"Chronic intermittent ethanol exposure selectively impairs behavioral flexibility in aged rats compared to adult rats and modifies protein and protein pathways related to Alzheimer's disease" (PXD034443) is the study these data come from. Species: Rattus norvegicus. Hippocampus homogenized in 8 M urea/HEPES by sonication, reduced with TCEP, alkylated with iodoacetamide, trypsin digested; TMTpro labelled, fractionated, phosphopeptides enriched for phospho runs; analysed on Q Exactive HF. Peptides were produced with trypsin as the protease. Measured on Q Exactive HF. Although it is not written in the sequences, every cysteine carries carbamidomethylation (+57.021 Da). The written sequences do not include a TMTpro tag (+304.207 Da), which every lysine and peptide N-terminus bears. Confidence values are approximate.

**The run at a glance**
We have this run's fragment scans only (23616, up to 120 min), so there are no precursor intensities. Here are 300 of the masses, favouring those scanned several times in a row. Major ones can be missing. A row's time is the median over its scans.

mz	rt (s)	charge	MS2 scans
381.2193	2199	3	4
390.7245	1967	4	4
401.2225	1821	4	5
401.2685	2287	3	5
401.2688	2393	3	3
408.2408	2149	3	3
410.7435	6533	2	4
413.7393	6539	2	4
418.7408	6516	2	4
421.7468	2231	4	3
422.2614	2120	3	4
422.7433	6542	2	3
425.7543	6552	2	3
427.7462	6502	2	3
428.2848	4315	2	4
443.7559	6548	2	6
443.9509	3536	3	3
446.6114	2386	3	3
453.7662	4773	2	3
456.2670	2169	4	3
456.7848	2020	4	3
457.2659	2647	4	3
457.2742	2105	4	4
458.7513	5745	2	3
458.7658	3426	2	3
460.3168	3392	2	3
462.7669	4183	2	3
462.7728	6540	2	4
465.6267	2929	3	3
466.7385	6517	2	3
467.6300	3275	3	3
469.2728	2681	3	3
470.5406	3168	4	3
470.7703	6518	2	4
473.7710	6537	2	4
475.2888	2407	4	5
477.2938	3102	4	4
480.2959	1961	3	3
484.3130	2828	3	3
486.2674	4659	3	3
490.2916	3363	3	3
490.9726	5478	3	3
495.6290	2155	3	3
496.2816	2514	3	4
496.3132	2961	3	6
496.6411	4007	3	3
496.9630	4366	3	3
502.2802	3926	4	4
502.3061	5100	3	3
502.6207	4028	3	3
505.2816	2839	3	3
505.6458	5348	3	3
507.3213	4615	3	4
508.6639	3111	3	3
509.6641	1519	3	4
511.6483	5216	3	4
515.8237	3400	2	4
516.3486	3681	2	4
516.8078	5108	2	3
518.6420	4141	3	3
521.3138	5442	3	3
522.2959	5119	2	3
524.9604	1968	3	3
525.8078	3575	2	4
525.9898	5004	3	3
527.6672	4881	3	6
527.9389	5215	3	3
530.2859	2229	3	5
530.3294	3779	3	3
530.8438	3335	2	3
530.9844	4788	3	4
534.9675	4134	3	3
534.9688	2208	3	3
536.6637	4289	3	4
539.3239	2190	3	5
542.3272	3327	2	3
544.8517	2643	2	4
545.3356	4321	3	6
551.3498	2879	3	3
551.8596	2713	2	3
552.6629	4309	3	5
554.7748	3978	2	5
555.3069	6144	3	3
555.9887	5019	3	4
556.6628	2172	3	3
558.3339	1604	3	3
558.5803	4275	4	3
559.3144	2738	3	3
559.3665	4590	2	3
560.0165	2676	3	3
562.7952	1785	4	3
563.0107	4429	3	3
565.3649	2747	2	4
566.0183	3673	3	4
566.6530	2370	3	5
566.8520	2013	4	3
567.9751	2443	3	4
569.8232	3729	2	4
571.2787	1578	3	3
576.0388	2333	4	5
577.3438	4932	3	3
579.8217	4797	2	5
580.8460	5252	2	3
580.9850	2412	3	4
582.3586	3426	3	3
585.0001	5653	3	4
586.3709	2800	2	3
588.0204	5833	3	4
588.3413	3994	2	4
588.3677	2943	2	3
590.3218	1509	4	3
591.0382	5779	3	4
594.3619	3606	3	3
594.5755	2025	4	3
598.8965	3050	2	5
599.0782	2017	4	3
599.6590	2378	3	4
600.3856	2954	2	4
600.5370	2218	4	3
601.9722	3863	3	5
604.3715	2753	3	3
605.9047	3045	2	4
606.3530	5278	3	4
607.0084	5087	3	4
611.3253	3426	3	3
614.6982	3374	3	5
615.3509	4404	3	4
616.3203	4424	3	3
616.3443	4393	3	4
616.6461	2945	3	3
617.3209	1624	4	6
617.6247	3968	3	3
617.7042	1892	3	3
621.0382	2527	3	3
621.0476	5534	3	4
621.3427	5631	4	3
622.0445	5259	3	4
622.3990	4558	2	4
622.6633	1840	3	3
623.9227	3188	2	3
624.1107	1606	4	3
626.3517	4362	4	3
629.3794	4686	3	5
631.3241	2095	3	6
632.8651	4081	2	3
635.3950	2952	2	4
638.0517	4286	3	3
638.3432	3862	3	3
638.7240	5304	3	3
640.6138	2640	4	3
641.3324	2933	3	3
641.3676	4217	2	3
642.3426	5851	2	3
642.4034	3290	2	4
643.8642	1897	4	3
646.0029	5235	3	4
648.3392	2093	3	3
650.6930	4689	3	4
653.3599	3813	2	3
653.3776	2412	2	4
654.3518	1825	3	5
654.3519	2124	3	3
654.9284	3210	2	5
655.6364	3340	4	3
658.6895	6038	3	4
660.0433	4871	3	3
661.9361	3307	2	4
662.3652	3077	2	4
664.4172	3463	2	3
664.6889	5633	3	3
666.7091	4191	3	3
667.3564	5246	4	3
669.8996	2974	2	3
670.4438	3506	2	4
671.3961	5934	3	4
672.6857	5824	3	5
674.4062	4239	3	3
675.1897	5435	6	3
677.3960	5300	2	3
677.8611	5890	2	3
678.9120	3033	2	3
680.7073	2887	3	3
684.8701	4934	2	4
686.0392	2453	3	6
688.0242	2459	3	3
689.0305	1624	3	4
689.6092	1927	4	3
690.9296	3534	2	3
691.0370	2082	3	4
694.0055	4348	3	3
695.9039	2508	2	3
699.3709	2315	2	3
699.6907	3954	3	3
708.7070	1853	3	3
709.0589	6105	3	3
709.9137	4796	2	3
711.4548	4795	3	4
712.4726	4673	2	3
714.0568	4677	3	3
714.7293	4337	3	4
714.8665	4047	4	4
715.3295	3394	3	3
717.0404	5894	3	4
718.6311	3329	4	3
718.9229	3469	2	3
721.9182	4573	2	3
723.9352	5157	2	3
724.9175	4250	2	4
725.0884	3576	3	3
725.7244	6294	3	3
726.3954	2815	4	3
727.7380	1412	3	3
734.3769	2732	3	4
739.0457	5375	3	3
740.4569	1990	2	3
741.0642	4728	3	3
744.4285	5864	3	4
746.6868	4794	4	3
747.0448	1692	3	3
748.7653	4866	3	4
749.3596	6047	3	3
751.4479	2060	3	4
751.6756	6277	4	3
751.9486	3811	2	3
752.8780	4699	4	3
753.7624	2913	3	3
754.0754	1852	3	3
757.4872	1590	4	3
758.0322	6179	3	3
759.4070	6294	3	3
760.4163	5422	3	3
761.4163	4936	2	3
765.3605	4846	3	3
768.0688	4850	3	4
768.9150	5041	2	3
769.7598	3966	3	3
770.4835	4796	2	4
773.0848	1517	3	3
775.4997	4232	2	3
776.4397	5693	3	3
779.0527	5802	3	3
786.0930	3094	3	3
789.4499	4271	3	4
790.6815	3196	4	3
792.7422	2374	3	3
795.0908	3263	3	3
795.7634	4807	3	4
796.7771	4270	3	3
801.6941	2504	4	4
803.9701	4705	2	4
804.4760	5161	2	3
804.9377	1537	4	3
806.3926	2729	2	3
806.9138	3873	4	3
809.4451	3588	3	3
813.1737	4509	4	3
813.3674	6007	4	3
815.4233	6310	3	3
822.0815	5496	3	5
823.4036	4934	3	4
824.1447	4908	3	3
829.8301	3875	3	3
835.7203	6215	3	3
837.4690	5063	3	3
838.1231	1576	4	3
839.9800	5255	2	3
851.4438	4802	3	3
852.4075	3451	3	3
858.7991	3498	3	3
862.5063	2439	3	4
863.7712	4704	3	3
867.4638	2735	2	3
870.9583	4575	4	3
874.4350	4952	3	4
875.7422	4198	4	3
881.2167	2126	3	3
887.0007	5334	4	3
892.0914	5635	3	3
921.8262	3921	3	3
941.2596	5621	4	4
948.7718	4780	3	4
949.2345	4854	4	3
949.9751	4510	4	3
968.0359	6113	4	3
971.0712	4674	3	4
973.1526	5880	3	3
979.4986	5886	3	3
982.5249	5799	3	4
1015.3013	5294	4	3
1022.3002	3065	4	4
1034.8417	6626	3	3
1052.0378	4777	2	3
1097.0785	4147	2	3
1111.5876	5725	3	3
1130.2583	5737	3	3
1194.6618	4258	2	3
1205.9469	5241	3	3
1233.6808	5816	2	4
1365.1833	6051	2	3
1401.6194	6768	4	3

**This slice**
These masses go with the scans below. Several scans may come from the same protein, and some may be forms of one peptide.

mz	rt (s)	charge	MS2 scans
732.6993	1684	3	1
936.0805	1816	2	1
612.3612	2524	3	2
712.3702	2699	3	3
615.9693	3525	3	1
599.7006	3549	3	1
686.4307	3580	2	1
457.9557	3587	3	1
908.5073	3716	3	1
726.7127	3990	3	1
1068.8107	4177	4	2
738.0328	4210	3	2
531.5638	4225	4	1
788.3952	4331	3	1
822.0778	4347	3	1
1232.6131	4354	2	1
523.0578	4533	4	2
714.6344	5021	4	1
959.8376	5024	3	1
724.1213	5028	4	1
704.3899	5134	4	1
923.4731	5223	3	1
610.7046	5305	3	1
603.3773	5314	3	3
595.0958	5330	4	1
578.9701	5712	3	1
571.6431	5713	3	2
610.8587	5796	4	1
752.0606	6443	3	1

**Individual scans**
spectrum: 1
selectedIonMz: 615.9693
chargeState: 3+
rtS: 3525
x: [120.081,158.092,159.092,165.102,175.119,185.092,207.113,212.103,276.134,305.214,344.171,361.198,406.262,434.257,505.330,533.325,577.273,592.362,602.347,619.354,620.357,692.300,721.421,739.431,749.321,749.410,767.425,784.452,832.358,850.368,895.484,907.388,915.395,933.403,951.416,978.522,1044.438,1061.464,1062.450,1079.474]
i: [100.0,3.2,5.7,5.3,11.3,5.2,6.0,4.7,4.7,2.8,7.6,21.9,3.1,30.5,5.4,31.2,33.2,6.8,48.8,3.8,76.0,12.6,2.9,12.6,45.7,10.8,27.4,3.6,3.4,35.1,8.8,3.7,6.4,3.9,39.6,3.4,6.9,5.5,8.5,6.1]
Identified fragments: y(1) at 175.119, y(2) at 361.198, y(4) at 577.273, y(5) at 692.300, y(6) at 749.321, y(7) at 850.368, y(8) at 951.416, y(9) at 1079.474, b(1) at 434.257, b(2) at 533.325, b(3) at 620.357, b(4) at 767.425, b(5) at 895.484, y(1)-17 at 158.092, y(2)-17 at 344.171, y(7)-18 at 832.358, y(8)-18 at 933.403, y(9)-18 at 1061.464, y(9)-17 at 1062.450, b(3)-18 at 602.347, b(4)-18 at 749.410, b(6)-18 at 978.522, a(1) at 406.262, a(2) at 505.330, a(3) at 592.362, a(4) at 739.431, int(FQ) at 276.134, Imm-F at 120.081, Imm-W at 159.092, intact tag at 305.214
Rank 1: EVSFQTTGDSEWR
Estimated probability: 99%
Source protein: Complement component 1 Q subcomponent-binding protein, mitochondrial (C1qbp, O35796)

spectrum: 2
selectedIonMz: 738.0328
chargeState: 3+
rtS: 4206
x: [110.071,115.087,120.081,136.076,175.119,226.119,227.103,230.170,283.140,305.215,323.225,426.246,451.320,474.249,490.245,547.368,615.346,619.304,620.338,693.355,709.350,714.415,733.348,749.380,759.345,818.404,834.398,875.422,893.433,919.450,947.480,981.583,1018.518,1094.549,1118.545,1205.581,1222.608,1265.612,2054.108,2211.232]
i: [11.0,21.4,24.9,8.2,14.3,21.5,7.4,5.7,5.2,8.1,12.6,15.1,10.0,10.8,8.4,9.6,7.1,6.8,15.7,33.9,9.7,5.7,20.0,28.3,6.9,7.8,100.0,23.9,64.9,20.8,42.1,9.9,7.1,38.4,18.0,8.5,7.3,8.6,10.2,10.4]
Identified fragments: y(1) at 175.119, y(5) at 619.304, y(6) at 733.348, y(7) at 834.398, y(8) at 947.480, y(8)^2 at 474.249, y(9) at 1094.549, y(10) at 1222.608, b(2) at 620.338, b(3) at 749.380, b(5) at 893.433, b(7) at 1118.545, b(8) at 1265.612, y(10)-17 at 1205.581, b(4)-18 at 818.404, b(5)-18 at 875.422, int(PQ) at 226.119, int(GPQ) at 283.140, Imm-F at 120.081, intact tag at 305.215
Rank 1: WEESGPQFITNSEEVR
Estimated probability: 99%
Source protein: Mitotic spindle assembly checkpoint protein MAD2A (Mad2l1, A6KF36)

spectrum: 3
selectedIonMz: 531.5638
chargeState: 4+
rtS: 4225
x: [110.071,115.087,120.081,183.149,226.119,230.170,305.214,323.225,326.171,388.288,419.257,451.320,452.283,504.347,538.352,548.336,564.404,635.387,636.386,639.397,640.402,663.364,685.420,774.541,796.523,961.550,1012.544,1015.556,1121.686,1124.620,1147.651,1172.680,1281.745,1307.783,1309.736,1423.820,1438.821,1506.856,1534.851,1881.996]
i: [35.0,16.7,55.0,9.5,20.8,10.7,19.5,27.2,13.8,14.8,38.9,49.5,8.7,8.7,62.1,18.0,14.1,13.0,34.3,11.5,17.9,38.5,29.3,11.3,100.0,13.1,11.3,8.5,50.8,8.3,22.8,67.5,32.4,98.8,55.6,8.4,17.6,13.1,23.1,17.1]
Identified fragments: y(1) at 451.320, y(2) at 538.352, y(3) at 685.420, b(1) at 419.257, b(6) at 1307.783, b(7) at 1438.821, a(2) at 504.347, int(DKD) at 663.364, Imm-F at 120.081, intact tag at 305.214
Rank 1: NLLDKDMFSK
Estimated probability: 99%
Source protein: Copine-5 (Cpne5, A0A8I6A0U5)

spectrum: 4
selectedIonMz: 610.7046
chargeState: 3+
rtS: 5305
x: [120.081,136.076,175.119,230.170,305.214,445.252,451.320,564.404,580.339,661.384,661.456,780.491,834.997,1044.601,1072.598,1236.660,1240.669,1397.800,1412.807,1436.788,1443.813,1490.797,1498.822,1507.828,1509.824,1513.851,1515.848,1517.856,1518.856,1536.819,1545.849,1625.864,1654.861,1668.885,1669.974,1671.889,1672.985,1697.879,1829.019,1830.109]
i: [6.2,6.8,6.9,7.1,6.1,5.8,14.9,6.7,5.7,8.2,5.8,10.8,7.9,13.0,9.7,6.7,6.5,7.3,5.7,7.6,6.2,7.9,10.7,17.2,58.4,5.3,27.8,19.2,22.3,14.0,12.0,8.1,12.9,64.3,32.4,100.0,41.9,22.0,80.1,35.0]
Identified fragments: y(1) at 451.320, y(2) at 564.404, y(3) at 661.456, y(9) at 1412.807, b(6) at 1072.598, a(6) at 1044.601, parent at 1830.109, Imm-Y at 136.076, intact tag at 305.214
Rank 1: LNEILYPPLK with a sodium ion in place of a proton (+21.982 Da) (unlocalised)
Estimated probability: 40%
Close rivals: another sequence or form, probability 60%
Source protein: 1-phosphatidylinositol 4,5-bisphosphate phosphodiesterase beta-1 (Plcb1, P10687), if the peptide is right

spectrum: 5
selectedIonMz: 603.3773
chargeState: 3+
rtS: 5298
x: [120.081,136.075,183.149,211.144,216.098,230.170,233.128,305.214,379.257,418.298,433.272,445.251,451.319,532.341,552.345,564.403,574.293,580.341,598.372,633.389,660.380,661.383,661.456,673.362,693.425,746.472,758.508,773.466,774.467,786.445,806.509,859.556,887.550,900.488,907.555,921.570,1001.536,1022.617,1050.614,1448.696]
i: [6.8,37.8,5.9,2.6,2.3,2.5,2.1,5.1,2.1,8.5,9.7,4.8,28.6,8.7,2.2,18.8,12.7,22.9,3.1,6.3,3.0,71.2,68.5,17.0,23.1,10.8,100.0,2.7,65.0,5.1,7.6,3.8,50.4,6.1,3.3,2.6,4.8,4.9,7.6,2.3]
Identified fragments: y(1) at 451.319, y(2) at 564.403, y(3) at 661.456, y(4) at 758.508, y(5) at 921.570, b(1) at 418.298, b(2) at 532.341, b(3) at 661.383, b(4) at 774.467, b(5) at 887.550, b(6) at 1050.614, a(3) at 633.389, a(4) at 746.472, a(5) at 859.556, a(6) at 1022.617, int(PL-28) at 183.149, int(PL) at 211.144, Imm-Y at 136.075, intact tag at 305.214
Rank 1: LNEILYPPLK
Estimated probability: 99%
Source protein: 1-phosphatidylinositol 4,5-bisphosphate phosphodiesterase beta-1 (Plcb1, P10687)
Another precursor seems to contribute: QFLLTNLVEVNGR [z=3] - y(4) at 445.251, y(5) at 574.293, b(2) at 580.341, y(6) at 673.362, b(3) at 693.425, y(7) at 786.445, b(4) at 806.509, y(8) at 900.488, b(5) at 907.555, y(9) at 1001.536

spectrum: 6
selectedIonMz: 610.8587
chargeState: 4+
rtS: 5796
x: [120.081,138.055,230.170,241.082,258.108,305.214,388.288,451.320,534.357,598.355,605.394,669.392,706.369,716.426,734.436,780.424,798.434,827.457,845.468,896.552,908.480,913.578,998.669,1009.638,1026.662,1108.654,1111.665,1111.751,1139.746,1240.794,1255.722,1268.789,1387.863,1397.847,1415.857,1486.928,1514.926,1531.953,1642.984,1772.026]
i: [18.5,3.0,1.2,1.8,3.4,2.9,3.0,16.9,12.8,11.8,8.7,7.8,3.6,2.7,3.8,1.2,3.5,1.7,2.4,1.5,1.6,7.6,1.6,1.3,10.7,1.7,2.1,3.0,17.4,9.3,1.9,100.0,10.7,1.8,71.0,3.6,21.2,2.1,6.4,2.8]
Identified fragments: y(1) at 451.320, y(2) at 598.355, y(3) at 669.392, y(4) at 798.434, b(5) at 913.578, b(6) at 1026.662, b(7) at 1139.746, b(8) at 1268.789, b(9) at 1415.857, b(10) at 1514.926, b(11) at 1642.984, b(12) at 1772.026, y(2)-64 at 534.357, y(3)-64 at 605.394, y(4)-64 at 734.436, y(4)-18 at 780.424, y(5)-18 at 908.480, b(5)-17 at 896.552, b(6)-17 at 1009.638, b(9)-18 at 1397.847, a(6) at 998.669, a(7) at 1111.751, a(8) at 1240.794, a(9) at 1387.863, a(10) at 1486.928, int(QE) at 258.108, Imm-F at 120.081, intact tag at 305.214
Rank 1: RLPLEILEFVQEAM[Oxidation]K
Estimated probability: 99%
Source protein: 1-phosphatidylinositol 4,5-bisphosphate phosphodiesterase beta-1 (Plcb1, P10687)

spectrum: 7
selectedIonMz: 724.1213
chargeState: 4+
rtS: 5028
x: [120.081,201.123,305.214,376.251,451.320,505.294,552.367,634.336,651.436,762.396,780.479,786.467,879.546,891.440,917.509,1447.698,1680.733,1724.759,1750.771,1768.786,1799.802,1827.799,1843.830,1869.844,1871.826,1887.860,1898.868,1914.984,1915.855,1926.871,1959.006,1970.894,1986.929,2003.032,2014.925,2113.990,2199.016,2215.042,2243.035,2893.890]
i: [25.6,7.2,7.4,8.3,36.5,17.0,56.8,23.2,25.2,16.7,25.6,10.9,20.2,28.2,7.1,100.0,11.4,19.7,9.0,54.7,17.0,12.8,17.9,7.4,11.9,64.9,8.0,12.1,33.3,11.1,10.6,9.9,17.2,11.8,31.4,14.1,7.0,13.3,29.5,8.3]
Identified fragments: y(1) at 451.320, y(2) at 552.367, y(3) at 651.436, y(4) at 780.479, y(5) at 879.546, y(15) at 2003.032, b(1) at 376.251, b(2) at 505.294, b(3) at 634.336, b(4) at 762.396, b(5) at 891.440, b(13) at 1768.786, b(14) at 1915.855, b(15) at 2014.925, b(16) at 2113.990, b(17) at 2243.035, b(13)-18 at 1750.771, a(14) at 1887.860, a(15) at 1986.929, a(17) at 2215.042, int(VT) at 201.123, Imm-F at 120.081, intact tag at 305.214
Rank 1: AEEQEPELTSTPNFVVEVTK + a calcium ion in place of two protons (+37.947 Da) (site open)
Estimated probability: 90%
Source protein: Complement component 1 Q subcomponent-binding protein, mitochondrial (C1qbp, O35796)

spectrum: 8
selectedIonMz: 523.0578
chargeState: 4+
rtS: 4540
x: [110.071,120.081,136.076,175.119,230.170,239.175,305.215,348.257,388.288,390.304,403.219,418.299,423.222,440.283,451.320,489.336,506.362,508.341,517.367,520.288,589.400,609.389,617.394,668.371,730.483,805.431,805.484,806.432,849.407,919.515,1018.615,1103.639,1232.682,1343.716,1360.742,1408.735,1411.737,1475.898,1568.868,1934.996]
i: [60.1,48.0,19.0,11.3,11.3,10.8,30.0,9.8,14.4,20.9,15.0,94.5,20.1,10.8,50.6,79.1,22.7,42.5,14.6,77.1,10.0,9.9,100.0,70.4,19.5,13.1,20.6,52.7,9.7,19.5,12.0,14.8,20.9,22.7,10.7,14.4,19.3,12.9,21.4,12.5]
Identified fragments: y(1) at 451.320, y(2) at 508.341, y(3) at 668.371, y(4) at 805.431, y(4)^2 at 403.219, b(1) at 418.299, b(2) at 489.336, b(3) at 617.394, b(4) at 730.483, a(1) at 390.304, a(3) at 589.400, Imm-H at 110.071, intact tag at 305.215
Rank 1: IAQLQEALLHCGK
Estimated probability: 99%
Source protein: Microtubule-actin cross-linking factor 1 (Macf1, D3ZHV2)

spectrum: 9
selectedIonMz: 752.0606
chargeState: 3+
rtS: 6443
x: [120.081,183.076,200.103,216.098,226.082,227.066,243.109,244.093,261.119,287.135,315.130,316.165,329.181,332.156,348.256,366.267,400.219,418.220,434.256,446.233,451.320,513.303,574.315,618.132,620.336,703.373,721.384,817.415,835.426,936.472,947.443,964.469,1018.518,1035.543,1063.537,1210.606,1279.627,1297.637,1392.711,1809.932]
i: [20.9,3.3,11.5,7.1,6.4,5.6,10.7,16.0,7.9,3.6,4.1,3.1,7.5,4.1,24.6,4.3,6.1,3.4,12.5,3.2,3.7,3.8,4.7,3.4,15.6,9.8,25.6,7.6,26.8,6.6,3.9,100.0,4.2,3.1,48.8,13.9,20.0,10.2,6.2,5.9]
Identified fragments: y(2) at 261.119, y(3) at 332.156, b(1) at 434.256, b(2) at 620.336, b(3) at 721.384, b(4) at 835.426, b(5) at 964.469, b(6) at 1063.537, b(7) at 1210.606, b(8) at 1297.637, b(13) at 1809.932, y(2)-18 at 243.109, y(2)-17 at 244.093, y(3)-17 at 315.130, b(3)-18 at 703.373, b(4)-18 at 817.415, b(5)-17 at 947.443, b(8)-18 at 1279.627, b(9)-18 at 1392.711, a(5) at 936.472, a(6) at 1035.543, int(AQ) at 200.103, int(TN) at 216.098, int(ATN) at 287.135, int(TNL) at 329.181, int(LATN) at 400.219, Imm-F at 120.081
Rank 1: EWTNEVFSLATNLLAQN
Estimated probability: 99%
Source protein: 1-phosphatidylinositol 4,5-bisphosphate phosphodiesterase beta-1 (Plcb1, P10687)

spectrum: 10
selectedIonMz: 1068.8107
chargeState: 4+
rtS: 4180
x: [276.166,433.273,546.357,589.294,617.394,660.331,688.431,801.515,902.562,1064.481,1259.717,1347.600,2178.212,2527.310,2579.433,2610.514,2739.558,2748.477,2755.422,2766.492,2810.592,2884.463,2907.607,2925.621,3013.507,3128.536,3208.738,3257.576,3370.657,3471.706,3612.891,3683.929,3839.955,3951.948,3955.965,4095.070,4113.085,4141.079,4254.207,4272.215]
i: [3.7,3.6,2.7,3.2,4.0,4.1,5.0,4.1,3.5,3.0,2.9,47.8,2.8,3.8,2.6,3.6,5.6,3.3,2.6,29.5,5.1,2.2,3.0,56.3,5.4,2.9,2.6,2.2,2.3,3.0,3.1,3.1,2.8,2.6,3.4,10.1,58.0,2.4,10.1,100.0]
Identified fragments: y(2) at 276.166, y(5) at 589.294, y(6) at 660.331, y(10) at 1064.481, y(13) at 1347.600, y(18) at 2527.310, y(20) at 2755.422, y(21) at 2884.463, y(22) at 3013.507, y(23) at 3128.536, y(24) at 3257.576, y(25) at 3370.657, y(26) at 3471.706, y(30) at 3839.955, b(1) at 433.273, b(2) at 546.357, b(3) at 617.394, b(4) at 688.431, b(5) at 801.515, b(6) at 902.562, b(9) at 1259.717, b(14) at 2178.212, b(15) at 2610.514, b(16) at 2739.558, b(17) at 2810.592, b(18) at 2925.621, b(21) at 3208.738, b(25) at 3612.891, b(26) at 3683.929, b(18)-18 at 2907.607, parent at 4272.215
Rank 1: QLAALTLEDEEEVKKEADPGETSSEAPSETR
Estimated probability: 99%
Source protein: 1-phosphatidylinositol 4,5-bisphosphate phosphodiesterase beta-1 (Plcb1, P10687)

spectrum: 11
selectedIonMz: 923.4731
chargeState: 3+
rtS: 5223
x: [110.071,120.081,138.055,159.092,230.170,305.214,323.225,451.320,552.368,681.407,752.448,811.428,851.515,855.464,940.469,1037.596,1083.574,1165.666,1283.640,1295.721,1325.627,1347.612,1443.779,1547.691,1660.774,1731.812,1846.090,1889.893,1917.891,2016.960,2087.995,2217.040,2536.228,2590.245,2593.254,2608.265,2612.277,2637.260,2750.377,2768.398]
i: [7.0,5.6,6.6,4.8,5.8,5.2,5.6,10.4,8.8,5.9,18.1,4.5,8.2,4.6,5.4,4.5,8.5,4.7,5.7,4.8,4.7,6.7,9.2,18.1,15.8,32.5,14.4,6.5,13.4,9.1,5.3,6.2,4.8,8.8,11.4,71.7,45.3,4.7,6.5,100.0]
Identified fragments: y(1) at 451.320, y(2) at 552.368, y(3) at 681.407, y(4) at 752.448, y(5) at 851.515, y(6) at 1037.596, y(10) at 1443.779, b(4) at 811.428, b(5) at 940.469, b(9) at 1325.627, b(11) at 1547.691, b(12) at 1660.774, b(13) at 1731.812, b(14) at 1917.891, b(15) at 2016.960, b(16) at 2087.995, b(17) at 2217.040, a(14) at 1889.893, parent at 2768.398, Imm-W at 159.092, intact tag at 305.214
Rank 1: SQQYEQAADAELAWVAETK with a sodium ion in place of a proton (+21.982 Da) (unlocalised)
Estimated probability: 90%
Source protein: Microtubule-actin cross-linking factor 1 (Macf1, D3ZHV2)

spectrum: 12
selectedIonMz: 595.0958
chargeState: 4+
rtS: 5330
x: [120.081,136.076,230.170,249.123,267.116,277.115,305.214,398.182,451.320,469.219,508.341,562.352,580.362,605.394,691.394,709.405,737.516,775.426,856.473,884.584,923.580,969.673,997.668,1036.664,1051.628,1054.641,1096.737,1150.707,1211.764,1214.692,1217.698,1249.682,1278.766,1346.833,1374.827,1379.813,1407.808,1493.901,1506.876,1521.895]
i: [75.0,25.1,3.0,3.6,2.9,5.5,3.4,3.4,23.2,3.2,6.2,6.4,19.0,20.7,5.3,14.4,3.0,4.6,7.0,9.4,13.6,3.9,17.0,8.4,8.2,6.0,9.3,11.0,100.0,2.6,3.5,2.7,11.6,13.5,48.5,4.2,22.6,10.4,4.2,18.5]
Identified fragments: y(1) at 451.320, y(2) at 580.362, y(3) at 709.405, y(4) at 856.473, b(1) at 737.516, b(2) at 884.584, b(3) at 997.668, b(4) at 1096.737, b(5) at 1211.764, b(6) at 1374.827, b(7) at 1521.895, y(2)-18 at 562.352, y(3)-18 at 691.394, a(3) at 969.673, a(6) at 1346.833, a(7) at 1493.901, Imm-F at 120.081, Imm-Y at 136.076, intact tag at 305.214
Rank 1: KFIVDYFFEEK
Estimated probability: 98%
Source protein: Copine-5 (Cpne5, A0A8I6A0U5)

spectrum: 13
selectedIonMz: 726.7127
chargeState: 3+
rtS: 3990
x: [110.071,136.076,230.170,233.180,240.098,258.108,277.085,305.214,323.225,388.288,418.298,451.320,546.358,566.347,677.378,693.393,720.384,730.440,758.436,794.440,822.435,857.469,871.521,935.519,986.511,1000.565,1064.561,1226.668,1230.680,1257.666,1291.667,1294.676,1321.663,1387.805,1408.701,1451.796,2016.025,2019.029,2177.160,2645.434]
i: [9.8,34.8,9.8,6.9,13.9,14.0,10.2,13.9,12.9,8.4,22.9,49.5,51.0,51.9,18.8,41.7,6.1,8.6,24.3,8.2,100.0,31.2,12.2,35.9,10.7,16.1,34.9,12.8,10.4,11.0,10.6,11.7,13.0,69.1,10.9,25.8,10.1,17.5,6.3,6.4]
Identified fragments: y(1) at 451.320, y(2) at 566.347, y(4) at 857.469, y(5) at 986.511, b(1) at 418.298, b(2) at 546.358, b(3) at 693.393, b(4) at 822.435, b(5) at 935.519, b(6) at 1064.561, b(8) at 1321.663, y(3)-17 at 677.378, b(4)-64 at 758.436, b(5)-64 at 871.521, b(6)-64 at 1000.565, b(8)-64 at 1257.666, a(4) at 794.440, int(EQ-18) at 240.098, int(EQ) at 258.108, int(M[Oxidation]E) at 277.085, Imm-Y at 136.076, intact tag at 305.214
Rank 1: LQM[Oxidation]ELEQEYQDK
Estimated probability: 99%
Source protein: 1-phosphatidylinositol 4,5-bisphosphate phosphodiesterase beta-1 (Plcb1, P10687)

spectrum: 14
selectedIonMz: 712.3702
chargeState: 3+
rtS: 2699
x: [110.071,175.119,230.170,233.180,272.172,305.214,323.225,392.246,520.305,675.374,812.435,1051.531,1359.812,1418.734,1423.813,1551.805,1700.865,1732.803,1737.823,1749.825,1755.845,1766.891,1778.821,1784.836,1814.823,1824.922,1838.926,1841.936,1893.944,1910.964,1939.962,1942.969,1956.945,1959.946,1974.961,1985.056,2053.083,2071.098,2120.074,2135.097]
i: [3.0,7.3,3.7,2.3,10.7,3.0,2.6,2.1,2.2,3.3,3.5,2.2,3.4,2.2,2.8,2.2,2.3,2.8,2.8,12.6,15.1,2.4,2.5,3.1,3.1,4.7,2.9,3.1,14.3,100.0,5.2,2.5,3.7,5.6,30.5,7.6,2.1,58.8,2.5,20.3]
Identified fragments: y(1) at 175.119, b(1) at 392.246, b(2) at 520.305, b(9) at 1700.865, y(10)-64 at 1551.805, b(11)-18 at 1942.969, parent at 2135.097, intact tag at 305.214
Rank 1: SQMEEEKTEM[Oxidation]IR
Estimated probability: 70%
Close rivals: SQM[Oxidation]EEEKTEMIR, probability 20%
The site of the modification is ambiguous.
Source protein: 1-phosphatidylinositol 4,5-bisphosphate phosphodiesterase beta-1 (Plcb1, P10687)

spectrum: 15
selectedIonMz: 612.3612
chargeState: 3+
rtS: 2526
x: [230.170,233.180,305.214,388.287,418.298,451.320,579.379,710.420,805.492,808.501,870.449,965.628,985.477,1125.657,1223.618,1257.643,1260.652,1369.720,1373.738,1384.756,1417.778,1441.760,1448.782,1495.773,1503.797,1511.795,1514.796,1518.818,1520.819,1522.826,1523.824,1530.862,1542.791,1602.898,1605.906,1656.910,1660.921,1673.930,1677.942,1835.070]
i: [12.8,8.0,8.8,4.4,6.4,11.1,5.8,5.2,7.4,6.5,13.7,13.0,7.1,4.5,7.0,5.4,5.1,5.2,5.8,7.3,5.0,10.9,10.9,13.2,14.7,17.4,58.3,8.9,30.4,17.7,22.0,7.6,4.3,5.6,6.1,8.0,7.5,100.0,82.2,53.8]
Identified fragments: y(1) at 451.320, y(2) at 579.379, y(3) at 710.420, y(4) at 870.449, y(5) at 985.477, y(6) at 1417.778, b(1) at 418.298, b(3) at 965.628, b(4) at 1125.657, b(6) at 1384.756, parent at 1835.070, intact tag at 305.214
Rank 1: LKDCMQK
Estimated probability: 90%
Source protein: Microtubule-actin cross-linking factor 1 (Macf1, D3ZHV2)

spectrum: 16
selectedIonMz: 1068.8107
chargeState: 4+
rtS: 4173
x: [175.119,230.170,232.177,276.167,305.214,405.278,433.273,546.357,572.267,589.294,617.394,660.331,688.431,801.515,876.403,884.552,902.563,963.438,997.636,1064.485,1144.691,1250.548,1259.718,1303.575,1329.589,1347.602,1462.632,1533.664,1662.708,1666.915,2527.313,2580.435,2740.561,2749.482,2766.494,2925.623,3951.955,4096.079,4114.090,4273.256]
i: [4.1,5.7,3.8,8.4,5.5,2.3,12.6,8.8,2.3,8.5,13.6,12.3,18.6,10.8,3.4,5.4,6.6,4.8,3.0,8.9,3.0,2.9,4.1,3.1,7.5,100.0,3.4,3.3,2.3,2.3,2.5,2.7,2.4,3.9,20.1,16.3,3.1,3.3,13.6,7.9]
Same precursor as scan 10 and at about the same time. Shared peaks include that scan's b(9), b(18), y(2), y(5), y(6), y(10), y(13) and y(18).
Identified fragments: y(1) at 175.119, y(2) at 276.167, y(5) at 589.294, y(6) at 660.331, y(8) at 876.403, y(9) at 963.438, y(10) at 1064.485, y(12) at 1250.548, y(13) at 1347.602, y(14) at 1462.632, y(15) at 1533.664, y(16) at 1662.708, y(18) at 2527.313, b(1) at 433.273, b(2) at 546.357, b(3) at 617.394, b(4) at 688.431, b(5) at 801.515, b(6) at 902.563, b(8) at 1144.691, b(9) at 1259.718, b(18) at 2925.623, y(5)-17 at 572.267, y(13)-18 at 1329.589, b(6)-18 at 884.552, b(7)-18 at 997.636, a(1) at 405.278, intact tag at 305.214
Rank 1: QLAALTLEDEEEVKKEADPGETSSEAPSETR
Estimated probability: 99%
Source protein: 1-phosphatidylinositol 4,5-bisphosphate phosphodiesterase beta-1 (Plcb1, P10687)

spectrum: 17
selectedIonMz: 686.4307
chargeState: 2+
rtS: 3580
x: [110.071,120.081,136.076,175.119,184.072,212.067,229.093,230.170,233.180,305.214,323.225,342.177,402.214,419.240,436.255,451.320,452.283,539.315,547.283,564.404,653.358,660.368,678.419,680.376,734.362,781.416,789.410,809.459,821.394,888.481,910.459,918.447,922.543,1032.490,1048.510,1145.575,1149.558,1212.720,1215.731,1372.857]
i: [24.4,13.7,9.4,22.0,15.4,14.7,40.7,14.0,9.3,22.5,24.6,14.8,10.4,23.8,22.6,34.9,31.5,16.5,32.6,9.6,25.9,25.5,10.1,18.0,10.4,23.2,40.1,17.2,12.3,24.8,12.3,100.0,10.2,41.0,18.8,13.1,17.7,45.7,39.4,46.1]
Identified fragments: y(1) at 451.320, y(2) at 564.404, y(3)-17 at 678.419, intact tag at 305.214
Rank 1: GTTLMIK
Estimated probability: 55%
Close rivals: TGTMLLK, probability 5%; another sequence or form, probability 40%
The evidence is split between these peptides.
Source protein: Trafficking protein particle complex subunit 5 (Trappc5, B0BNE3), if the peptide is right

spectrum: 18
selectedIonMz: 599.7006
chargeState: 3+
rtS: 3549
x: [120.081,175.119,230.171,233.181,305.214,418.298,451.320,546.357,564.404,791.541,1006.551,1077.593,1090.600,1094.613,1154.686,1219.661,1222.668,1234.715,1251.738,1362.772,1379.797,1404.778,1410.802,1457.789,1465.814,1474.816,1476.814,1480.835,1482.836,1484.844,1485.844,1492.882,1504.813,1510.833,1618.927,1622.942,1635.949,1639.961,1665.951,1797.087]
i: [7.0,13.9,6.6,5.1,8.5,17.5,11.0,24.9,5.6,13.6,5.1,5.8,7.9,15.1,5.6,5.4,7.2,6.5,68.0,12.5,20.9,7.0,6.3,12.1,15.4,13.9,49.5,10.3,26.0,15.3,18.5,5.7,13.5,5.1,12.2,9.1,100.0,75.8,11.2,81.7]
Identified fragments: y(1) at 175.119, y(4) at 791.541, y(7) at 1154.686, y(8) at 1251.738, y(9) at 1379.797, b(1) at 418.298, b(2) at 546.357, b(6) at 1006.551, b(7) at 1077.593, y(8)-17 at 1234.715, y(9)-17 at 1362.772, parent at 1797.087, Imm-F at 120.081, intact tag at 305.214
Rank 1: LQPSFEALKR
Estimated probability: 99%
Source protein: Microtubule-actin cross-linking factor 1 (Macf1, D3ZHV2)

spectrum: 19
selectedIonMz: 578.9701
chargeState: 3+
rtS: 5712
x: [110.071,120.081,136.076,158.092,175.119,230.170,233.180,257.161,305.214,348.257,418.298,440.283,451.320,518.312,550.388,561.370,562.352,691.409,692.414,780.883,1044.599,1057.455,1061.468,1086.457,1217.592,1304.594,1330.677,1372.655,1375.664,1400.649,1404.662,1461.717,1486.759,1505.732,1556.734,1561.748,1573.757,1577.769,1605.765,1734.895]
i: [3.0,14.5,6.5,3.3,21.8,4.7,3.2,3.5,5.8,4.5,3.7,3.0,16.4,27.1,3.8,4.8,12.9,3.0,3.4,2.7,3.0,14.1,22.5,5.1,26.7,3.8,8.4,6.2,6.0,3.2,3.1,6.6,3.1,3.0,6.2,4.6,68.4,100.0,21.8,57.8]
Identified fragments: y(1) at 175.119, y(4) at 518.312, b(8) at 1217.592, b(9) at 1330.677, b(10) at 1461.717, y(1)-17 at 158.092, y(2)-17 at 257.161, a(1) at 348.257, parent at 1734.895, Imm-F at 120.081, intact tag at 305.214
Rank 1: ACGLNFIDLMVR + a sodium ion in place of a proton (+21.982 Da) (site open)
Estimated probability: 40%
Close rivals: another sequence or form, probability 60%
Source protein: Vesicle amine transport 1-like (Vat1l, M0R3N4), if the peptide is right

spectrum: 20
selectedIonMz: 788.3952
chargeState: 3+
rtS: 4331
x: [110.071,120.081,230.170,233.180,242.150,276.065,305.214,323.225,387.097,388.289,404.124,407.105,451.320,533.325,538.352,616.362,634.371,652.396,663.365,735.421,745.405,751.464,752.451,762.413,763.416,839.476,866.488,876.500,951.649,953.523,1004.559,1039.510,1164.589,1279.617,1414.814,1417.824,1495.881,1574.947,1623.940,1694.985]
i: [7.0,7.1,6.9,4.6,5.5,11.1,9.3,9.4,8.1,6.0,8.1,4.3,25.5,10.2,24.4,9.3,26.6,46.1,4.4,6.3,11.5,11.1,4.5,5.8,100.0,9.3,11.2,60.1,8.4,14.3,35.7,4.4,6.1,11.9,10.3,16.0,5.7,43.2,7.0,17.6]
Identified fragments: y(1) at 451.320, y(2) at 538.352, y(3) at 652.396, y(4) at 751.464, y(5) at 866.488, y(6) at 953.523, b(2) at 533.325, b(3) at 634.371, b(4) at 763.416, b(5) at 876.500, b(6) at 1004.559, b(7) at 1164.589, b(8) at 1279.617, b(3)-18 at 616.362, b(4)-18 at 745.405, a(4) at 735.421, int(IQ) at 242.150, int(CD) at 276.065, int(QCD) at 404.124, int(CDM) at 407.105, intact tag at 305.214
Rank 1: DLTEIQCDMSDVNSK
Estimated probability: 99%
Source protein: Microtubule-actin cross-linking factor 1 (Macf1, D3ZHV2)

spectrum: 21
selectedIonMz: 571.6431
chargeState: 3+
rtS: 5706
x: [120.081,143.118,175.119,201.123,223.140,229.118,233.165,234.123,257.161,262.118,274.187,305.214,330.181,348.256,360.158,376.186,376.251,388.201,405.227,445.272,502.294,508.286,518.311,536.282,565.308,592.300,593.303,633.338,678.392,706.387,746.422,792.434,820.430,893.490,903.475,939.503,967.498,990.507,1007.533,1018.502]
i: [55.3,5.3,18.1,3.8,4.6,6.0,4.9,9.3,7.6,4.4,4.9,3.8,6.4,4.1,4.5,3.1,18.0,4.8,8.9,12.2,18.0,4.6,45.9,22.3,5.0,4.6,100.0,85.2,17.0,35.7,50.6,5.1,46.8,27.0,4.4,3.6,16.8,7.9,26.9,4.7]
Identified fragments: y(1) at 175.119, y(2) at 274.187, y(3) at 405.227, y(4) at 518.311, y(5) at 633.338, y(6) at 746.422, y(7) at 893.490, y(8) at 1007.533, b(1) at 376.251, b(2) at 536.282, b(3) at 593.303, b(4) at 706.387, b(5) at 820.430, b(6) at 967.498, y(2)-17 at 257.161, y(3)-17 at 388.201, y(8)-17 at 990.507, a(1) at 348.256, a(2) at 508.286, a(3) at 565.308, a(4) at 678.392, a(5) at 792.434, a(6) at 939.503, int(ID-28) at 201.123, int(ID) at 229.118, int(NF-28) at 234.123, int(NF) at 262.118, int(DLM) at 360.158, int(FID) at 376.186, Imm-F at 120.081, intact tag at 305.214
Rank 1: ACGLNFIDLMVR
Estimated probability: 99%
Source protein: Vesicle amine transport 1-like (Vat1l, M0R3N4)

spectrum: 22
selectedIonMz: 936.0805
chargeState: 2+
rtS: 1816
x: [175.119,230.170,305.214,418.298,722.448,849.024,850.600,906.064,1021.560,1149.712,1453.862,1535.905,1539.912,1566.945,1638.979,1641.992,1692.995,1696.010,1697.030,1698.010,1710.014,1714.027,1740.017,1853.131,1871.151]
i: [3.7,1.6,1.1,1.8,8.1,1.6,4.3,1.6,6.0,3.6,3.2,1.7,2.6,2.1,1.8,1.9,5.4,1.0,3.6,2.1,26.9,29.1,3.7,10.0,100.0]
Identified fragments: y(1) at 175.119, y(3) at 722.448, y(6) at 1021.560, y(7) at 1453.862, b(1) at 418.298, b(2) at 850.600, b(5) at 1149.712, b(7) at 1697.030, b(7)^2 at 849.024, parent at 1871.151, intact tag at 305.214
Rank 1: LKPSDKDR
Estimated probability: 99%
Source protein: Protein kinase C alpha type (Prkca, P05696)

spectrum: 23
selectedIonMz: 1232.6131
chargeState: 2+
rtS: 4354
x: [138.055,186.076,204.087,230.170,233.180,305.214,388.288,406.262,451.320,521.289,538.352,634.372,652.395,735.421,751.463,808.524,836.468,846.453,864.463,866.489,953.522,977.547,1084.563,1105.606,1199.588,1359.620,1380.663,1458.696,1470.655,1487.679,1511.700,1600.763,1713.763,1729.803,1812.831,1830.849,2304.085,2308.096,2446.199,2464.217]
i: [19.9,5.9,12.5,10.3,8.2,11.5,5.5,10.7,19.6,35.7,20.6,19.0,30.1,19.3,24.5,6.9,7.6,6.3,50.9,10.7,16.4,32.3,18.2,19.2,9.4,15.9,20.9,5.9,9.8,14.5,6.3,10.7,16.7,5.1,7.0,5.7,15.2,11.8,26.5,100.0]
Relative to scan 20, this peptide measures about 101.05 Da heavier. The peaks in common include that scan's y(1), y(2), y(3), y(4), y(5) and y(6). Shifted by that mass: that scan's b(2) to 634.372 (b(3) here), b(3) to 735.421 (b(4) here), b(4) to 864.463 (b(5) here), b(5) to 977.547 (b(6) here), b(6) to 1105.606 (b(7) here).
Identified fragments: y(1) at 451.320, y(2) at 538.352, y(3) at 652.395, y(4) at 751.463, y(5) at 866.489, y(6) at 953.522, y(7) at 1084.563, y(8) at 1199.588, y(9) at 1359.620, y(10) at 1487.679, y(11) at 1600.763, y(12) at 1729.803, y(13) at 1830.849, b(1) at 406.262, b(2) at 521.289, b(3) at 634.372, b(4) at 735.421, b(5) at 864.463, b(6) at 977.547, b(7) at 1105.606, b(9) at 1380.663, b(10) at 1511.700, b(12) at 1713.763, b(13) at 1812.831, y(10)-17 at 1470.655, b(5)-18 at 846.453, a(5) at 836.468, parent at 2464.217, intact tag at 305.214
Rank 1: TDLTEIQCDMSDVNSK
Estimated probability: 99%
Source protein: a variant or close relative of Microtubule-actin cross-linking factor 1 (Macf1, D3ZHV2)

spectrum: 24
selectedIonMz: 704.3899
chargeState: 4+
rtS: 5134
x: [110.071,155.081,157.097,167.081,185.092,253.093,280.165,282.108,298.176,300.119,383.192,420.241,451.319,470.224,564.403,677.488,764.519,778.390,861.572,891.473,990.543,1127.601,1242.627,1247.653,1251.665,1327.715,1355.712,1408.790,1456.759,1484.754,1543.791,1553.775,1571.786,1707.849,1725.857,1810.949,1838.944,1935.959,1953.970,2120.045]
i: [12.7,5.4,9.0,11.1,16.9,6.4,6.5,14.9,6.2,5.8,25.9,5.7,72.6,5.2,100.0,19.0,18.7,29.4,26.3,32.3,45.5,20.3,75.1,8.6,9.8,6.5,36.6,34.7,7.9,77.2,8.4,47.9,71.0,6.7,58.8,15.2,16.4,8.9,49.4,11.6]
Identified fragments: y(1) at 451.319, y(2) at 564.403, y(3) at 677.488, y(4) at 764.519, y(5) at 861.572, b(1) at 420.241, b(4) at 778.390, b(5) at 891.473, b(6) at 990.543, b(7) at 1127.601, b(8) at 1242.627, b(9) at 1355.712, b(10) at 1484.754, b(11) at 1571.786, b(13) at 1725.857, b(14) at 1838.944, b(15) at 1953.970, b(11)-18 at 1553.775, b(13)-18 at 1707.849, b(15)-18 at 1935.959, b(17)-18 at 2120.045, a(9) at 1327.715, a(10) at 1456.759, a(11) at 1543.791, a(14) at 1810.949, int(PG) at 155.081, int(SP-28) at 157.097, int(SP-18) at 167.081, int(SP) at 185.092, int(HD) at 253.093, int(PSI-18) at 280.165, int(DPS-18) at 282.108, int(PSI) at 298.176, int(DPS) at 300.119, int(PGID) at 383.192, Imm-H at 110.071
Rank 1: DTQEIVHDLESPGIDPSIIK
Estimated probability: 99%
Source protein: Microtubule-actin cross-linking factor 1 (Macf1, D3ZHV2)

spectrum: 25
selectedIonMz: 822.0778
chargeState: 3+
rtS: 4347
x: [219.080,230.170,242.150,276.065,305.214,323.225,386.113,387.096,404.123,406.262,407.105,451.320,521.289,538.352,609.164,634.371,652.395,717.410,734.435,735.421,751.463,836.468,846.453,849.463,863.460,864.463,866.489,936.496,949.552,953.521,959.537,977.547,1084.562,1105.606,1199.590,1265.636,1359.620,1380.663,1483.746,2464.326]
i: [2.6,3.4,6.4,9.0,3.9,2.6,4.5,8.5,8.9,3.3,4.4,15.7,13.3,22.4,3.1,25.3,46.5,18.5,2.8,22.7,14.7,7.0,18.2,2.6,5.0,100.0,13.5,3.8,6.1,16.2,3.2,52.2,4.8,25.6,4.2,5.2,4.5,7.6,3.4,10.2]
The same neutral mass as scan 23, in a different charge state and at about the same time. The peaks in common include scan 23's y(2), y(3), y(4), y(5), y(6), y(7), y(8) and y(9).
Identified fragments: y(1) at 451.320, y(2) at 538.352, y(3) at 652.395, y(4) at 751.463, y(5) at 866.489, y(6) at 953.521, y(7) at 1084.562, y(8) at 1199.590, y(9) at 1359.620, b(1) at 406.262, b(2) at 521.289, b(3) at 634.371, b(4) at 735.421, b(5) at 864.463, b(6) at 977.547, b(7) at 1105.606, b(8) at 1265.636, b(9) at 1380.663, y(4)-17 at 734.435, y(5)-17 at 849.463, y(6)-17 at 936.496, b(4)-18 at 717.410, b(5)-18 at 846.453, b(6)-18 at 959.537, a(5) at 836.468, a(6) at 949.552, int(MS) at 219.080, int(IQ) at 242.150, int(CD) at 276.065, int(QCD) at 404.123, int(CDM) at 407.105, intact tag at 305.214
Rank 1: TDLTEIQCDMSDVNSK
Estimated probability: 99%
Source protein: a variant or close relative of Microtubule-actin cross-linking factor 1 (Macf1, D3ZHV2)

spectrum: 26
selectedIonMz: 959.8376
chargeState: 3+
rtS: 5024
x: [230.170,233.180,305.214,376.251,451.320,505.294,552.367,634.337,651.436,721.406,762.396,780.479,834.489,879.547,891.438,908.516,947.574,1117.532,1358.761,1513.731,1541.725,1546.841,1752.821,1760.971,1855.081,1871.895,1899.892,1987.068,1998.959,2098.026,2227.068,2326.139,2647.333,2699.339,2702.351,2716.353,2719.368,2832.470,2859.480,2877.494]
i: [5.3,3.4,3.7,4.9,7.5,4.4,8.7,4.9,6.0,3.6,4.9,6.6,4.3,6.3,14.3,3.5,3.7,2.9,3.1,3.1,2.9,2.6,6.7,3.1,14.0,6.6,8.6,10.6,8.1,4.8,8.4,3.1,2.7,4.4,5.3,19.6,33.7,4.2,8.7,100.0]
Identified fragments: no ion series assigned
Rank 1: unknown

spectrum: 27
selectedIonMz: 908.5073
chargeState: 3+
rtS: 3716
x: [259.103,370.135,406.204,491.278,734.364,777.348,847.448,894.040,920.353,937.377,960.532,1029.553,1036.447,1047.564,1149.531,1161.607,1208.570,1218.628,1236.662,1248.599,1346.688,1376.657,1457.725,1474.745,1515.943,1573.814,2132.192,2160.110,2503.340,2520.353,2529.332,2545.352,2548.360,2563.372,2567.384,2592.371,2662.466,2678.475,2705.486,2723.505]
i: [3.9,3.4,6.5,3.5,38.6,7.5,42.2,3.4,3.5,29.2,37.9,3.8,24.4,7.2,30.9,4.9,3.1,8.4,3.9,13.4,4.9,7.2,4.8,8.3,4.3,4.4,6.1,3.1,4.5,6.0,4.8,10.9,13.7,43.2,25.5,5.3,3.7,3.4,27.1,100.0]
Identified fragments: y(10) at 1515.943, y(12)^2 at 894.040, y(15) at 2132.192, b(8) at 1208.570, b(16) at 2160.110, b(11)-17 at 1573.814, parent at 2723.505
Rank 1: ATDETDRDIIREPLTELK
Estimated probability: 60%
Close rivals: another sequence or form, probability 40%
Source protein: Microtubule-actin cross-linking factor 1 (Macf1, D3ZHV2), if the peptide is right
Another precursor seems to contribute: GEQDLISNGQQVLVCNQEGSSR [z=3] - y(4) at 406.204, b(2) at 491.278, b(4) at 734.364, y(7) at 777.348, b(5) at 847.448, y(8) at 937.377, b(6) at 960.532, y(9) at 1036.447, b(7) at 1047.564, y(10) at 1149.531, b(8) at 1161.607, b(9) at 1218.628, y(11) at 1248.599, b(10) at 1346.688, y(12) at 1376.657, b(11) at 1474.745

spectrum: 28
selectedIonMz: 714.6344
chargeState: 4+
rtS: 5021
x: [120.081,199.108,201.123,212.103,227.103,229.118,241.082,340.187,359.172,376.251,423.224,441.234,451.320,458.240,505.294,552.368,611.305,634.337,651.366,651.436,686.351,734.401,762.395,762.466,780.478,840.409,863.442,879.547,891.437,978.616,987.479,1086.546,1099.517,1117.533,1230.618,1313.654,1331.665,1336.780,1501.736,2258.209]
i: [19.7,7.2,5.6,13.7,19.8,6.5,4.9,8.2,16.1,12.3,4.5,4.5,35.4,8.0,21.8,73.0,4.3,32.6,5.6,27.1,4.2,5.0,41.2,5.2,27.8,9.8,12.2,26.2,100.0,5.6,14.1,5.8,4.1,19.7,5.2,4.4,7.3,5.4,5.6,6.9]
Relative to scan 7, the neutral mass is about 37.95 Da lighter. Recurring here: that scan's b(3), b(4), b(5), y(1), y(2), y(3), y(4) and y(5).
Identified fragments: y(1) at 451.320, y(2) at 552.368, y(3) at 651.436, y(4) at 780.478, y(5) at 879.547, y(6) at 978.616, y(9) at 1336.780, b(1) at 376.251, b(2) at 505.294, b(3) at 634.337, b(4) at 762.395, b(5) at 891.437, b(7) at 1117.533, b(8) at 1230.618, b(9) at 1331.665, y(4)-18 at 762.466, b(7)-18 at 1099.517, b(9)-18 at 1313.654, b(11)-18 at 1501.736, a(4) at 734.401, a(5) at 863.442, int(TP) at 199.108, int(VT) at 201.123, int(PN) at 212.103, int(EP) at 227.103, int(VE) at 229.118, int(PEL) at 340.187, int(PNF) at 359.172, int(PELT) at 441.234, int(PNFV) at 458.240, int(PNFVVE) at 686.351, Imm-F at 120.081
Rank 1: AEEQEPELTSTPNFVVEVTK
Estimated probability: 99%
Source protein: Complement component 1 Q subcomponent-binding protein, mitochondrial (C1qbp, O35796)

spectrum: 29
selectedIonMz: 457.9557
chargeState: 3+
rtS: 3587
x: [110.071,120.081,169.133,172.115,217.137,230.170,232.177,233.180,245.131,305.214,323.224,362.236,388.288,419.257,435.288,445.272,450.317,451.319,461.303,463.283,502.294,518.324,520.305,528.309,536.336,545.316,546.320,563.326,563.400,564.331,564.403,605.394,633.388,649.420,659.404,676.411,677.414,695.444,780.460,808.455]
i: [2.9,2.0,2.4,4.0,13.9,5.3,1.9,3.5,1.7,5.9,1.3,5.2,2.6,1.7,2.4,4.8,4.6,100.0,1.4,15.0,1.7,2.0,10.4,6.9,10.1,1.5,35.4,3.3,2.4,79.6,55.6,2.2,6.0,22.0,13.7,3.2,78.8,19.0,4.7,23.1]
Identified fragments: y(1) at 451.319, y(2) at 564.403, y(3) at 695.444, b(1) at 362.236, b(2) at 463.283, b(3) at 564.331, b(4) at 677.414, b(5) at 808.455, b(2)-18 at 445.272, b(3)-18 at 546.320, b(4)-18 at 659.404, a(2) at 435.288, a(3) at 536.336, a(4) at 649.420, a(5) at 780.460, int(LM-28) at 217.137, int(LM) at 245.131, intact tag at 305.214
Rank 1: GTTLMIK
Estimated probability: 99%
Source protein: Trafficking protein particle complex subunit 5 (Trappc5, B0BNE3)

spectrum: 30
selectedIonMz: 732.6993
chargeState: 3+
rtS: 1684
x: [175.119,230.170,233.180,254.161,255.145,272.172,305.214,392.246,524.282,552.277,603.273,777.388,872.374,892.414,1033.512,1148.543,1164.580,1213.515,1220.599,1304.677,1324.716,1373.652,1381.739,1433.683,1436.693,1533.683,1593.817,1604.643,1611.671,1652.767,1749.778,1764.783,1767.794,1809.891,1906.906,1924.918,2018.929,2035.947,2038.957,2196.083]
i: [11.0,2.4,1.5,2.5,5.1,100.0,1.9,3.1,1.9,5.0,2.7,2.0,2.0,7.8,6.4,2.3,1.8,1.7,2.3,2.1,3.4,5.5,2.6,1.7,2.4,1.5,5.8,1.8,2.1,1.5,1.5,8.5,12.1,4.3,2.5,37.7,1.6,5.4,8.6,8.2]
Identified fragments: y(1) at 175.119, y(2) at 272.172, y(5) at 603.273, y(8) at 872.374, y(9) at 1304.677, b(1) at 392.246, b(2) at 552.277, b(5) at 777.388, b(6) at 892.414, b(7) at 1324.716, b(8) at 1381.739, b(10) at 1593.817, b(12) at 1809.891, b(13) at 1924.918, y(2)-18 at 254.161, y(2)-17 at 255.145, b(13)-18 at 1906.906, a(2) at 524.282, parent at 2196.083, intact tag at 305.214
Rank 1: SCPGADKGPDTDDPR
Estimated probability: 99%
Source protein: Protein kinase C alpha type (Prkca, P05696)

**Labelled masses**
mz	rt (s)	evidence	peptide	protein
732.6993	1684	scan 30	SCPGADKGPDTDDPR	Prkca
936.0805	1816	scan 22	LKPSDKDR	Prkca
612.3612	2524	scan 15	LKDCMQK	Macf1
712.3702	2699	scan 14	SQMEEEKTEM[Oxidation]IR (site uncertain)	Plcb1
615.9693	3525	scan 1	EVSFQTTGDSEWR	C1qbp
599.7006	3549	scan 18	LQPSFEALKR	Macf1
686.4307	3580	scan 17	GTTLMIK (uncertain)	Trappc5, if the peptide is right
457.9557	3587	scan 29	GTTLMIK	Trappc5
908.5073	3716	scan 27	ATDETDRDIIREPLTELK (uncertain)	Macf1, if the peptide is right
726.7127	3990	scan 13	LQM[Oxidation]ELEQEYQDK	Plcb1
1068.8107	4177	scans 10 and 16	QLAALTLEDEEEVKKEADPGETSSEAPSETR	Plcb1
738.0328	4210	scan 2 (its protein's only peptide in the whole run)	WEESGPQFITNSEEVR	Mad2l1 (rests on one peptide)
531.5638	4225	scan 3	NLLDKDMFSK	Cpne5
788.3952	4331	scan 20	DLTEIQCDMSDVNSK	Macf1
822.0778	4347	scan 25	TDLTEIQCDMSDVNSK	a variant or close relative of Macf1
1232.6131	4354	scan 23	TDLTEIQCDMSDVNSK	a variant or close relative of Macf1
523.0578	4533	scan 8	IAQLQEALLHCGK	Macf1
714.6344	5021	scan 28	AEEQEPELTSTPNFVVEVTK	C1qbp
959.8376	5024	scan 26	unassigned	-
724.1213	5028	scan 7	AEEQEPELTSTPNFVVEVTK + a calcium ion in place of two protons (+37.947 Da) (site open)	C1qbp
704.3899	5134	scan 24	DTQEIVHDLESPGIDPSIIK	Macf1
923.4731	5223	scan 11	SQQYEQAADAELAWVAETK plus a sodium ion in place of a proton (+21.982 Da), site not determined	Macf1
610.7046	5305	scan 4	LNEILYPPLK plus a sodium ion in place of a proton (+21.982 Da), site not determined (only a guess)	Plcb1, if the peptide is right
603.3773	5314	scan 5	LNEILYPPLK	Plcb1
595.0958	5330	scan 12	KFIVDYFFEEK	Cpne5
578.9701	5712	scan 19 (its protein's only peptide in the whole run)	ACGLNFIDLMVR, carrying a sodium ion in place of a proton (+21.982 Da) at an undetermined site (only a guess)	Vat1l, if the peptide is right (rests on one peptide)
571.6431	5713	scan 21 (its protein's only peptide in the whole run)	ACGLNFIDLMVR	Vat1l (rests on one peptide)
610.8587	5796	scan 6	RLPLEILEFVQEAM[Oxidation]K	Plcb1
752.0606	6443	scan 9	EWTNEVFSLATNLLAQN	Plcb1

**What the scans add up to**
- Scans 1, 7 and 28: 2 peptides of Complement component 1 Q subcomponent-binding protein, mitochondrial (C1qbp, O35796). These scans cover residues 153-172 and 205-217 of its 279 residues.
- Scans 3 and 12: 2 peptides of Copine-5 (Cpne5, A0A8I6A0U5). These scans cover residues 33-42 and 79-89 of its 610 residues.
- Scans 5, 6, 9, 10, 13, 14 and 16: 6 peptides of 1-phosphatidylinositol 4,5-bisphosphate phosphodiesterase beta-1 (Plcb1, P10687). These scans cover residues 129-145, 258-267, 826-856, 1089-1100, 1142-1153 and 1156-1170 of its 1216 residues. Scan 4 may belong here too.
- Scans 8, 11, 15, 18, 20, 23, 24 and 25: 7 peptides of Microtubule-actin cross-linking factor 1 (Macf1, D3ZHV2) or of its close relatives. Scan 27 may belong here too.
- Scans 22 and 30: 2 peptides of Protein kinase C alpha type (Prkca, P05696). These scans cover residues 85-99 and 231-238 of its 672 residues.